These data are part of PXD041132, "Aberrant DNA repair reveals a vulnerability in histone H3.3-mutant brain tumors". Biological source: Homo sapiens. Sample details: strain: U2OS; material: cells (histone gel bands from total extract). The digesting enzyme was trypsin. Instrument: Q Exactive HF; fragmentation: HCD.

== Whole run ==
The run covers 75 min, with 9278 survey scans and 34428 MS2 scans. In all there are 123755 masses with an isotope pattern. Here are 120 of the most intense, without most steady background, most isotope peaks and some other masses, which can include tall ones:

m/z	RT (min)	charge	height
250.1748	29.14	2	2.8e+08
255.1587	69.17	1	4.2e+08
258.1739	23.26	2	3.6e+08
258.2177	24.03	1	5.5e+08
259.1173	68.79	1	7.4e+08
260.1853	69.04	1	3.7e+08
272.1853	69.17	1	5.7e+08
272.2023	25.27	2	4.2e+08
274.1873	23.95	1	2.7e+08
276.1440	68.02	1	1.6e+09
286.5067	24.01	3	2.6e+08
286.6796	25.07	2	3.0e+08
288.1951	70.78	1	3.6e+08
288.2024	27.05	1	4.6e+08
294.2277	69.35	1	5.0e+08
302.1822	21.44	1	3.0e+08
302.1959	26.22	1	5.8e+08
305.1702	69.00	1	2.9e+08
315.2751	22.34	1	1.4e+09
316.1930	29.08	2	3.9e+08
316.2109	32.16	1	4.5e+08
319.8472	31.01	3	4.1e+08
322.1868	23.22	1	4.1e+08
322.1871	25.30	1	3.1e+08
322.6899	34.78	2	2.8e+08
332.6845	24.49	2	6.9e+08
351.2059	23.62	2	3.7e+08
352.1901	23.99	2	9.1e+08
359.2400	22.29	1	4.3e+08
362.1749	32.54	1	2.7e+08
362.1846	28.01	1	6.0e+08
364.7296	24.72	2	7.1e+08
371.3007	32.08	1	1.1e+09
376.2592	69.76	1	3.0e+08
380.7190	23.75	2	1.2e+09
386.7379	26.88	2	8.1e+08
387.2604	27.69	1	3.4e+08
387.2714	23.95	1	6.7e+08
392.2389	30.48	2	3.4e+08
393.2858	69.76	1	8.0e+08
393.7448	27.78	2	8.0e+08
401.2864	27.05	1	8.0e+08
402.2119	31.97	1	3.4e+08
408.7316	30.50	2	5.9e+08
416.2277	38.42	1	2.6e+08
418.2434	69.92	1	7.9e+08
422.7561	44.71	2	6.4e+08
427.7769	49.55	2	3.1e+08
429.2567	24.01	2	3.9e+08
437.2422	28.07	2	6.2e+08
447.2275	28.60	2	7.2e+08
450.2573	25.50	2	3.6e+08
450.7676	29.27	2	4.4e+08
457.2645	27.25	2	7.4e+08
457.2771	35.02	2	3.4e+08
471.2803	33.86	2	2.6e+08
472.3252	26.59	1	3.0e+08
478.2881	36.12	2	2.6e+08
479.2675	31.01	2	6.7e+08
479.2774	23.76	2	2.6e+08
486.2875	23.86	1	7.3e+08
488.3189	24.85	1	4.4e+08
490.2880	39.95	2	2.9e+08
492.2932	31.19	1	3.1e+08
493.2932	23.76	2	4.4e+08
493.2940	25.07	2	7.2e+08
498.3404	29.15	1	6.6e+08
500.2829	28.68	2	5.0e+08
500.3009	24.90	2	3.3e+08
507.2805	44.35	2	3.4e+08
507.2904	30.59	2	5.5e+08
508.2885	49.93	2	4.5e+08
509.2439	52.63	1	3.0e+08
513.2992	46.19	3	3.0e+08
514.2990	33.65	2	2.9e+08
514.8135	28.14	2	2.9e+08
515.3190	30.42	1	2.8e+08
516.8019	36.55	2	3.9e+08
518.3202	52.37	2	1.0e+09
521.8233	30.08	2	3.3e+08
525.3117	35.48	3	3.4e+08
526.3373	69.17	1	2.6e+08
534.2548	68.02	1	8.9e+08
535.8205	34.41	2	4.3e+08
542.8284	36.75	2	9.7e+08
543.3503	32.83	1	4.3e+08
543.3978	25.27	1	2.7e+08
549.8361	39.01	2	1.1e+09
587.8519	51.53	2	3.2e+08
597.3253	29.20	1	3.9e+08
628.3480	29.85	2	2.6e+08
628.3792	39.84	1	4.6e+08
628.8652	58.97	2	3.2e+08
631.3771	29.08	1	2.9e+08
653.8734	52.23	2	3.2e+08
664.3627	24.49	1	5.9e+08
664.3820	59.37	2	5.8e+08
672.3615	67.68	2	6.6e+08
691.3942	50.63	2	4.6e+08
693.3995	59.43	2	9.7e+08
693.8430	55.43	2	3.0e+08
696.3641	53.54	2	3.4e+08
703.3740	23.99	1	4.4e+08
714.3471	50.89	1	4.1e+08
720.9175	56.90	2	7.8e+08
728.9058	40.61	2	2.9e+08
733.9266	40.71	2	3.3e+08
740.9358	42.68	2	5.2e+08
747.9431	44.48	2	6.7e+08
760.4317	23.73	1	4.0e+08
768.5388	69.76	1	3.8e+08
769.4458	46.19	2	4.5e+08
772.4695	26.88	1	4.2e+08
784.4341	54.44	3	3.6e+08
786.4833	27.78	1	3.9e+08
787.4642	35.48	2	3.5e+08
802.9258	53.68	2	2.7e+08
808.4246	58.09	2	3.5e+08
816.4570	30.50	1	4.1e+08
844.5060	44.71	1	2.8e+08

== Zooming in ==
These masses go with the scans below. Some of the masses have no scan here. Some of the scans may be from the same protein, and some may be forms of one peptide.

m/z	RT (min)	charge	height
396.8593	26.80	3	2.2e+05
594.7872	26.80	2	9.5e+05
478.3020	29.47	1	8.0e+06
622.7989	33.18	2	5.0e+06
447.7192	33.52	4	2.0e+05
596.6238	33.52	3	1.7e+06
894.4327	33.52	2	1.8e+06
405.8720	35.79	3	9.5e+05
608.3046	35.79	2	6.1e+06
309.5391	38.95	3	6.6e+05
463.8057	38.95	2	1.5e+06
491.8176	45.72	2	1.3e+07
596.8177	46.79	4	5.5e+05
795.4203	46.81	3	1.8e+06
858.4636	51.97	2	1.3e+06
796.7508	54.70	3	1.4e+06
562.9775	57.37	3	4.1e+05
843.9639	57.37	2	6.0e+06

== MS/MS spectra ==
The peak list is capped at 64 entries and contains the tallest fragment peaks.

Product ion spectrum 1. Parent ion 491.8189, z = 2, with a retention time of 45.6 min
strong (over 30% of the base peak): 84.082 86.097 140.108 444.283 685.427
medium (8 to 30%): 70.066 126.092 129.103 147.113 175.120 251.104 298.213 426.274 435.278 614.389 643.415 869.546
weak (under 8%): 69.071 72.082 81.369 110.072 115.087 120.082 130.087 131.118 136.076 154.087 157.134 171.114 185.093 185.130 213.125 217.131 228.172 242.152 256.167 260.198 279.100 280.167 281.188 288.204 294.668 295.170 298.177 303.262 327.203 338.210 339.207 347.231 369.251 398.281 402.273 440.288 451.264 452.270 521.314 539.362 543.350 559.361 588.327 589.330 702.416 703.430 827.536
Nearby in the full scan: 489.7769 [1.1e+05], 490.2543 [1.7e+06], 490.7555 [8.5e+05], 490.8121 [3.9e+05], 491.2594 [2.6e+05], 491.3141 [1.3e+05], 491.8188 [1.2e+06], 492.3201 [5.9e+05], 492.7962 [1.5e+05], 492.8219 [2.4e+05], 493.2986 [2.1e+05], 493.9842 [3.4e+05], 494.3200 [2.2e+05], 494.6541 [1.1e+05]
Proposed peptides:
* IK[Propionyl]AAVPSIK 90%
Ion assignments: 147.113 -> y1; 260.198 -> y2; 347.231 -> y3; 444.283 -> y4; 543.350 -> y5; 614.389 -> y6; 685.427 -> y7; 869.546 -> y8; 435.278 -> y8^2; 298.213 -> b2; 369.251 -> b3; 440.288 -> b4; 539.362 -> b5; 129.103 -> y1-H2O; 130.087 -> y1-NH3; 426.274 -> y4-H2O; 281.188 -> b2-NH3; 171.114 -> internal AV; 185.093 -> internal PS; 228.172 -> internal K[Propionyl]A-CO; 242.152 -> internal AAV; 256.167 -> internal K[Propionyl]A; 280.167 -> internal PSI-H2O; 298.177 -> internal PSI; 327.203 -> internal K[Propionyl]AA; 70.066 -> Imm-P; 72.082 -> Imm-V; 84.082 -> Imm-K-NH3; 86.097 -> Imm-L/I

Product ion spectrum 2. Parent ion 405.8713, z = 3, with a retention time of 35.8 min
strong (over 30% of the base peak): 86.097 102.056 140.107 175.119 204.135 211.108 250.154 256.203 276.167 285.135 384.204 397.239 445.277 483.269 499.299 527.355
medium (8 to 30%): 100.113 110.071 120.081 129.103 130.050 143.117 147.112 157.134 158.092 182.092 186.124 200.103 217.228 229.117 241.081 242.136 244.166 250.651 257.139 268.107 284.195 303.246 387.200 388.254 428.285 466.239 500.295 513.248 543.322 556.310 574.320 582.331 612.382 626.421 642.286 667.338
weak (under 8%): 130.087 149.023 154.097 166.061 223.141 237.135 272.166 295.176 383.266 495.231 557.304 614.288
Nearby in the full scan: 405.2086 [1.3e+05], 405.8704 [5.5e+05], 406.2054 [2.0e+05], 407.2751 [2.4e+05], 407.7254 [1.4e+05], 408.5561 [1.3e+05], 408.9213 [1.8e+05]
Proposed peptides:
* FHVEEEGK[Propionyl]GK 90%
Ion assignments: 147.112 -> y1; 204.135 -> y2; 388.254 -> y3; 445.277 -> y4; 223.141 -> y4^2; 574.320 -> y5; 466.239 -> y8^2; 285.135 -> b2; 384.204 -> b3; 513.248 -> b4; 642.286 -> b5; 129.103 -> y1-H2O; 130.087 -> y1-NH3; 186.124 -> y2-H2O; 556.310 -> y5-H2O; 495.231 -> b4-H2O; 257.139 -> a2; 102.056 -> Imm-E; 110.071 -> Imm-H; 120.081 -> Imm-F

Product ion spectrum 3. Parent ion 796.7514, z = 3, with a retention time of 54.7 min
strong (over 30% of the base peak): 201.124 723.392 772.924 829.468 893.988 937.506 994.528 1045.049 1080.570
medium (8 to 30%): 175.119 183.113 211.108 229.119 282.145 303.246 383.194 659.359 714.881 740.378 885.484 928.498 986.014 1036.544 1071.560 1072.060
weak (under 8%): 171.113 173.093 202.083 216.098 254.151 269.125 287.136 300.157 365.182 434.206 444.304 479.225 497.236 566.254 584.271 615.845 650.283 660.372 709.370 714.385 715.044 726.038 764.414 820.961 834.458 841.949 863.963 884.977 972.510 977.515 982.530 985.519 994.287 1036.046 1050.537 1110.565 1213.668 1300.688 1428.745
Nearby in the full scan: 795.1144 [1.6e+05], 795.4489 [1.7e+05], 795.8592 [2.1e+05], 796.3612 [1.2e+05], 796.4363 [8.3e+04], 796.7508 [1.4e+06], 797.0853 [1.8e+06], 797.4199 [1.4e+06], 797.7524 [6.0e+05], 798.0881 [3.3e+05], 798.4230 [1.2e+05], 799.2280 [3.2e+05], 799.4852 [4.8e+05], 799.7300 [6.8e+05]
Proposed peptides:
* EVATNSELVQSGK[Propionyl]SEISELRR 90%
Ion assignments: 175.119 -> y1; 444.304 -> y3; 615.845 -> y10^2; 659.359 -> y11^2; 723.392 -> y12^2; 772.924 -> y13^2; 829.468 -> y14^2; 893.988 -> y15^2; 937.506 -> y16^2; 994.528 -> y17^2; 1045.049 -> y18^2; 1080.570 -> y19^2; 229.119 -> b2; 300.157 -> b3; 885.484 -> y7-NH3; 972.510 -> y8-NH3; 1300.688 -> y11-NH3; 1428.745 -> y12-NH3; 714.385 -> y12-H2O^2; 714.881 -> y12-NH3^2; 764.414 -> y13-NH3^2; 820.961 -> y14-NH3^2; 884.977 -> y15-H2O^2; 928.498 -> y16-H2O^2; 985.519 -> y17-H2O^2; 986.014 -> y17-NH3^2; 1036.046 -> y18-H2O^2; 1036.544 -> y18-NH3^2; 1071.560 -> y19-H2O^2; 1072.060 -> y19-NH3^2; 211.108 -> b2-H2O; 282.145 -> b3-H2O; 383.194 -> b4-H2O; 497.236 -> b5-H2O; 584.271 -> b6-H2O; 201.124 -> a2; 171.113 -> internal VA; 173.093 -> internal AT; 202.083 -> internal NS; 216.098 -> internal TN; 269.125 -> internal ATN-H2O; 287.136 -> internal ATN

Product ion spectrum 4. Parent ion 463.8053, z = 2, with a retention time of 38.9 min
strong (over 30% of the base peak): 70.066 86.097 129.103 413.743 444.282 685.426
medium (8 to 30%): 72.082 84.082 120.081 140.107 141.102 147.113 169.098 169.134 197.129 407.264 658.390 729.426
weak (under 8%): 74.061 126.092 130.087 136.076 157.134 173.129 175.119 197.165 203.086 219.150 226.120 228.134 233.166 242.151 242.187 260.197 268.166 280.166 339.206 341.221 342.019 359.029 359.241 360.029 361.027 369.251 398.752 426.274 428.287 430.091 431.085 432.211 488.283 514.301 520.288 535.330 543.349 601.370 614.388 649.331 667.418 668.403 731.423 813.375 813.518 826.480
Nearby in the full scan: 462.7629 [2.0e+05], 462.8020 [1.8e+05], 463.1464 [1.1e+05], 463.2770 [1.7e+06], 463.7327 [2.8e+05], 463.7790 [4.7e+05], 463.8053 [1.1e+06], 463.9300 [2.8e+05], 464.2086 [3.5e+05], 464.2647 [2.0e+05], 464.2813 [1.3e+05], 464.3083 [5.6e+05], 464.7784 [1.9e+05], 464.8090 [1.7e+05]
Compared with scan 1, the neutral mass is about 56.03 Da lighter. Shared peaks include that scan's y1, y2, y4, y5, y6 and y7. Shifted by that mass, divided by the ion's charge: scan 1's b2 to 242.187, y8 to 813.518, y8^2 to 407.264.
Proposed peptides:
* IKAAVPSIK 99%
Ion assignments: 147.113 -> y1; 260.197 -> y2; 444.282 -> y4; 543.349 -> y5; 614.388 -> y6; 685.426 -> y7; 813.518 -> y8; 407.264 -> y8^2; 242.187 -> b2; 667.418 -> b7; 129.103 -> y1-H2O; 130.087 -> y1-NH3; 426.274 -> y4-H2O; 668.403 -> y7-NH3; 398.752 -> y8-NH3^2; 233.166 -> b5-H2O^2; 242.151 -> internal AAV; 268.166 -> internal AVP; 339.206 -> internal AAVP; 70.066 -> Imm-P; 72.082 -> Imm-V; 84.082 -> Imm-K-NH3; 86.097 -> Imm-L/I

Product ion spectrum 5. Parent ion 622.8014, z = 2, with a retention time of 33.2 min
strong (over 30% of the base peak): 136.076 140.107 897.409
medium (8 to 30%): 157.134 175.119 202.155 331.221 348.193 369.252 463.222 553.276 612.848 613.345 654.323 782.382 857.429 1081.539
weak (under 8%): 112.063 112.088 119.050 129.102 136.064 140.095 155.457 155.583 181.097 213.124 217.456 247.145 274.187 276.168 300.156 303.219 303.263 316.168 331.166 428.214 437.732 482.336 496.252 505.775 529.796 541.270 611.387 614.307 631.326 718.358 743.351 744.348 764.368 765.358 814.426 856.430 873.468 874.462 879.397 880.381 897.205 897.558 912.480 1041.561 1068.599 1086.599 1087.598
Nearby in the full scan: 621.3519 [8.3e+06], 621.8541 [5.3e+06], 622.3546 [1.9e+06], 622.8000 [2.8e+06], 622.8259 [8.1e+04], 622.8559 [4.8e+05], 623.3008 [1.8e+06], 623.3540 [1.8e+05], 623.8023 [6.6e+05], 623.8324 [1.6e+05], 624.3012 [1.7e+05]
Proposed peptides:
* YK[Propionyl]DQTGGYTR 90%
Ion assignments: 175.119 -> y1; 276.168 -> y2; 496.252 -> y4; 553.276 -> y5; 654.323 -> y6; 782.382 -> y7; 897.409 -> y8; 1081.539 -> y9; 541.270 -> y9^2; 348.193 -> b2; 463.222 -> b3; 764.368 -> y7-H2O; 765.358 -> y7-NH3; 879.397 -> y8-H2O; 880.381 -> y8-NH3; 331.166 -> b2-NH3; 300.156 -> internal K[Propionyl]D; 428.214 -> internal K[Propionyl]DQ; 112.088 -> Imm-R-NH3; 136.076 -> Imm-Y

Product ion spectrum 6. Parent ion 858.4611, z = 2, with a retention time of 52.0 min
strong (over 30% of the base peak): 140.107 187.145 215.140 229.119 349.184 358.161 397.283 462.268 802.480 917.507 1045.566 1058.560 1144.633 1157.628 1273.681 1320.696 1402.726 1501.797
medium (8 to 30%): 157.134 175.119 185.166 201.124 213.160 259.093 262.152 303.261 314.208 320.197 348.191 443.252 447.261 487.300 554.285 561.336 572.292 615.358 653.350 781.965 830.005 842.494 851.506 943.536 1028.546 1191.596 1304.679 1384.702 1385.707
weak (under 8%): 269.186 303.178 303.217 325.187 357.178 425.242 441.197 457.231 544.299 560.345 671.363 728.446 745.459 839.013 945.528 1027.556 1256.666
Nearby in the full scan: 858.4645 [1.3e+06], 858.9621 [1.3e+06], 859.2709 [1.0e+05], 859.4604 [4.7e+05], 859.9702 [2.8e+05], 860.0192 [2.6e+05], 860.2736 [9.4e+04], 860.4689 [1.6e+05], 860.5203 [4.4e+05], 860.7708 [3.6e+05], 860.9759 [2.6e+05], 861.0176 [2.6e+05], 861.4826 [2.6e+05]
Proposed peptides:
* TIVEEVQDGK[Propionyl]VISSR 90%
Ion assignments: 175.119 -> y1; 262.152 -> y2; 349.184 -> y3; 462.268 -> y4; 561.336 -> y5; 745.459 -> y6; 802.480 -> y7; 917.507 -> y8; 1045.566 -> y9; 1144.633 -> y10; 1273.681 -> y11; 1402.726 -> y12; 1501.797 -> y13; 215.140 -> b2; 314.208 -> b3; 443.252 -> b4; 572.292 -> b5; 671.363 -> b6; 1027.556 -> y9-H2O; 1028.546 -> y9-NH3; 1384.702 -> y12-H2O; 425.242 -> b4-H2O; 554.285 -> b5-H2O; 653.350 -> b6-H2O; 187.145 -> a2; 544.299 -> a5; 185.166 -> internal IV-CO; 201.124 -> internal IS; 213.160 -> internal IV; 229.119 -> internal VE; 259.093 -> internal EE; 357.178 -> internal EVQ; 358.161 -> internal VEE; 397.283 -> internal K[Propionyl]VI; 457.231 -> internal VEEV; 1385.707 -> y12-H2O 13C

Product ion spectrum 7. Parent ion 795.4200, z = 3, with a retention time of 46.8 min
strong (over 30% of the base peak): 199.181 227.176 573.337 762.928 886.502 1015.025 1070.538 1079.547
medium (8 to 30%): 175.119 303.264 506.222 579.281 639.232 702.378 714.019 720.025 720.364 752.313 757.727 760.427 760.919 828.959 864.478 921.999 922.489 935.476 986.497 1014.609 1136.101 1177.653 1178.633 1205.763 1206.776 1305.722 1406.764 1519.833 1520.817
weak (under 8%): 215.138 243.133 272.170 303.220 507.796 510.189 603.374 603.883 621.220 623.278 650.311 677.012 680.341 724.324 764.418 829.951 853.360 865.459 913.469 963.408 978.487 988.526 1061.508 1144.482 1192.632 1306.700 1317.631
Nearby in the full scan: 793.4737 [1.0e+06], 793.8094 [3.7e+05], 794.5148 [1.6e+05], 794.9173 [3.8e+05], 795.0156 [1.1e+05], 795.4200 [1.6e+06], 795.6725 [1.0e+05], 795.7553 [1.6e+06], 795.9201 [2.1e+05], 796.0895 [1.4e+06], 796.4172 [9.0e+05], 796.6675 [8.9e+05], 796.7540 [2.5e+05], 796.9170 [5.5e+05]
Proposed peptides:
* LLEGEDAHLTQYKK[Propionyl]EPVTTR 90%
Ion assignments: 175.119 -> y1; 573.337 -> y5; 702.378 -> y6; 886.502 -> y7; 1014.609 -> y8; 507.796 -> y8^2; 1177.653 -> y9; 1305.722 -> y10; 1406.764 -> y11; 1519.833 -> y12; 760.427 -> y12^2; 828.959 -> y13^2; 864.478 -> y14^2; 921.999 -> y15^2; 986.497 -> y16^2; 1015.025 -> y17^2; 1136.101 -> y19^2; 757.727 -> y19^3; 227.176 -> b2; 978.487 -> b9; 1079.547 -> b10; 913.469 -> y15-NH3^2; 1070.538 -> y18-H2O^2; 199.181 -> a2; 1192.632 -> prec^2; 215.138 -> internal LT; 243.133 -> internal LE

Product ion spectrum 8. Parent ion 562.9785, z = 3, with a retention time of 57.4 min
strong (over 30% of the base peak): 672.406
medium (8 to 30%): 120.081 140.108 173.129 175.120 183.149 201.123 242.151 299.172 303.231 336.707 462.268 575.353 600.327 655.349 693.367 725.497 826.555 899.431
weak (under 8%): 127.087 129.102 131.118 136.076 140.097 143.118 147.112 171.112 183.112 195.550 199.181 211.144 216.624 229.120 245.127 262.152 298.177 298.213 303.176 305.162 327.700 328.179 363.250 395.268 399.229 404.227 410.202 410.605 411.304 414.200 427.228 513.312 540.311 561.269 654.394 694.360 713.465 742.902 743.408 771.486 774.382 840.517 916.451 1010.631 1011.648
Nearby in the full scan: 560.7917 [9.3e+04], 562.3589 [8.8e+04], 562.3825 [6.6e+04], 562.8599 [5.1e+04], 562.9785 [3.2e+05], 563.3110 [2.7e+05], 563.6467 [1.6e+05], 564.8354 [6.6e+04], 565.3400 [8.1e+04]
Proposed peptides:
* LQGGK[Propionyl]DFNVPLSISR 90%
Ion assignments: 175.120 -> y1; 262.152 -> y2; 462.268 -> y4; 575.353 -> y5; 672.406 -> y6; 336.707 -> y6^2; 771.486 -> y7; 242.151 -> b2; 299.172 -> b3; 540.311 -> b5; 655.349 -> b6; 328.179 -> b6^2; 916.451 -> b8; 245.127 -> y2-NH3; 654.394 -> y6-H2O; 327.700 -> y6-H2O^2; 899.431 -> b8-NH3; 173.129 -> internal LS-CO; 183.112 -> internal LS-H2O; 183.149 -> internal PL-CO; 201.123 -> internal LS; 211.144 -> internal PL; 298.177 -> internal PLS; 414.200 -> internal GGK[Propionyl]D; 561.269 -> internal K[Propionyl]DFN; 120.081 -> Imm-F

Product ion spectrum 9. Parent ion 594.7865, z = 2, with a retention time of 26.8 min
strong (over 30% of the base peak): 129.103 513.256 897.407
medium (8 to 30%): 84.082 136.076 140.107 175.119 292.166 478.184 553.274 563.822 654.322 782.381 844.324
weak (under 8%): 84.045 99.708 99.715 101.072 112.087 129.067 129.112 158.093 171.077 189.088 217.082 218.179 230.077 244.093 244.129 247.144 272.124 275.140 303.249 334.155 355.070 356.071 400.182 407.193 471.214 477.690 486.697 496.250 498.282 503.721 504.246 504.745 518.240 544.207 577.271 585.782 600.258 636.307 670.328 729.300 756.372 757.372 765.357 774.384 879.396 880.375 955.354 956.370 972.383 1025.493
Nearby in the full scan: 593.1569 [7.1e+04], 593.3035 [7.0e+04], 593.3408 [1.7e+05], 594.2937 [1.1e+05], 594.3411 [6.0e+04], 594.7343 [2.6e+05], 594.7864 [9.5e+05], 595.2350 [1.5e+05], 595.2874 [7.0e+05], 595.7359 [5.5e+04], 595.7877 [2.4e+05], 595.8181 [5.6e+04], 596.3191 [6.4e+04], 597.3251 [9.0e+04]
Relative to scan 5, the neutral mass is about 56.03 Da lighter. Recurring here: that scan's y1, y4, y5, y6, y7 and y8. Shifted by that mass, divided by the ion's charge: scan 5's b2 to 292.166, b3 to 407.193, y9^2 to 513.256.
Proposed peptides:
* YKDQTGGYTR 99%
Ion assignments: 175.119 -> y1; 496.250 -> y4; 553.274 -> y5; 654.322 -> y6; 782.381 -> y7; 897.407 -> y8; 513.256 -> y9^2; 292.166 -> b2; 407.193 -> b3; 636.307 -> b5; 158.093 -> y1-NH3; 765.357 -> y7-NH3; 879.396 -> y8-H2O; 880.375 -> y8-NH3; 504.246 -> y9-H2O^2; 504.745 -> y9-NH3^2; 275.140 -> b2-NH3; 585.782 -> prec-H2O^2; 244.093 -> internal DQ; 244.129 -> internal KD; 84.045 -> Imm-Q-NH3; 84.082 -> Imm-K-NH3; 101.072 -> Imm-Q; 112.087 -> Imm-R-NH3; 136.076 -> Imm-Y

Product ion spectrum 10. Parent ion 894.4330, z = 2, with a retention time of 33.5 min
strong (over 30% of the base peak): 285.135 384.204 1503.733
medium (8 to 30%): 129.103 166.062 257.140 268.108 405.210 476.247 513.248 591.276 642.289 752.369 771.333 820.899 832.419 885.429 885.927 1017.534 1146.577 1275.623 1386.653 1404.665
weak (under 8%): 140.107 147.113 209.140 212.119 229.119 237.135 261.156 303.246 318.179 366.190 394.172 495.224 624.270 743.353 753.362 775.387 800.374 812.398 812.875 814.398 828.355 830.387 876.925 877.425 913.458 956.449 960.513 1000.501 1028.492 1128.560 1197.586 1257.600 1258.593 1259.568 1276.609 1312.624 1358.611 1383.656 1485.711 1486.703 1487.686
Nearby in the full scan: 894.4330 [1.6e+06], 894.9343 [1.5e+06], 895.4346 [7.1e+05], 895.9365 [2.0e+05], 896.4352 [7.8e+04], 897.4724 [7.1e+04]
Compared with scan 2, this peptide measures about 572.26 Da heavier. The peaks in common include that scan's b2, b3, b4, b5 and y1. Shifted by that mass, divided by the ion's charge: scan 2's y3 to 960.513 (y9 here), y4 to 1017.534 (y10 here), y5 to 1146.577 (y11 here), y8^2 to 752.369 (y14^2 here).
Proposed peptides:
* FHVEEEGKGK[Propionyl]DASGNK 90%
Ion assignments: 147.113 -> y1; 261.156 -> y2; 318.179 -> y3; 405.210 -> y4; 476.247 -> y5; 591.276 -> y6; 832.419 -> y8; 960.513 -> y9; 1017.534 -> y10; 1146.577 -> y11; 1275.623 -> y12; 1404.665 -> y13; 1503.733 -> y14; 752.369 -> y14^2; 820.899 -> y15^2; 285.135 -> b2; 384.204 -> b3; 513.248 -> b4; 642.289 -> b5; 771.333 -> b6; 828.355 -> b7; 956.449 -> b8; 1197.586 -> b10; 1312.624 -> b11; 1383.656 -> b12; 129.103 -> y1-H2O; 1000.501 -> y10-NH3; 1128.560 -> y11-H2O; 1257.600 -> y12-H2O; 1258.593 -> y12-NH3; 1386.653 -> y13-H2O; 1485.711 -> y14-H2O; 1486.703 -> y14-NH3; 366.190 -> b3-H2O; 257.140 -> a2; 885.429 -> prec-H2O^2; 885.927 -> prec-NH3^2; 209.140 -> internal HV-CO; 229.119 -> internal VE; 237.135 -> internal HV; 495.224 -> internal HVEE

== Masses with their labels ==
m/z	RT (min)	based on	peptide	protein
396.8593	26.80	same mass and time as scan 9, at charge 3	YKDQTGGYTR	MRPL17
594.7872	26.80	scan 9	YKDQTGGYTR	MRPL17
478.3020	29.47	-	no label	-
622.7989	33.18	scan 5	YK[Propionyl]DQTGGYTR	MRPL17
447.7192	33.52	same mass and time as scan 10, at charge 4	FHVEEEGKGK[Propionyl]DASGNK	PGK1
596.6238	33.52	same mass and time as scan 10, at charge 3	FHVEEEGKGK[Propionyl]DASGNK	PGK1
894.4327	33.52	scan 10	FHVEEEGKGK[Propionyl]DASGNK	PGK1
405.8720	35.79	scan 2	FHVEEEGK[Propionyl]GK	PGK1
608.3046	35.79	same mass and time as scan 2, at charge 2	FHVEEEGK[Propionyl]GK	PGK1
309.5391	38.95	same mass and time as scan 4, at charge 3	IKAAVPSIK	PGK1
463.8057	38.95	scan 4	IKAAVPSIK	PGK1
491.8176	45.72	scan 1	IK[Propionyl]AAVPSIK	PGK1
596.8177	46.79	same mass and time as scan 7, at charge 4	LLEGEDAHLTQYKK[Propionyl]EPVTTR	KRT17 (or a close relative), a contaminant
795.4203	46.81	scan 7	LLEGEDAHLTQYKK[Propionyl]EPVTTR	KRT17 (or a close relative), a contaminant
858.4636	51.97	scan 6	TIVEEVQDGK[Propionyl]VISSR	KRT17 (or a close relative), a contaminant
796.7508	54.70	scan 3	EVATNSELVQSGK[Propionyl]SEISELRR	KRT17 (or a close relative), a contaminant
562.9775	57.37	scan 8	LQGGK[Propionyl]DFNVPLSISR	PDLIM7
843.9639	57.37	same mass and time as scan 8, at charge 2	LQGGK[Propionyl]DFNVPLSISR	PDLIM7

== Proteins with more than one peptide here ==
- Scans 1, 2, 4 and 10: 3 peptides of Phosphoglycerate kinase 1 (PGK1, P00558). These scans cover residues 40-48 and 124-139 of its 417 residues.
- Scans 3, 6 and 7: 3 peptides of Keratin, type I cytoskeletal 17 (KRT17, Q04695), a common contaminant. These scans cover residues 285-305, 387-406 and 410-424 of its 432 residues. 1 of the peptides could also come from a close relative.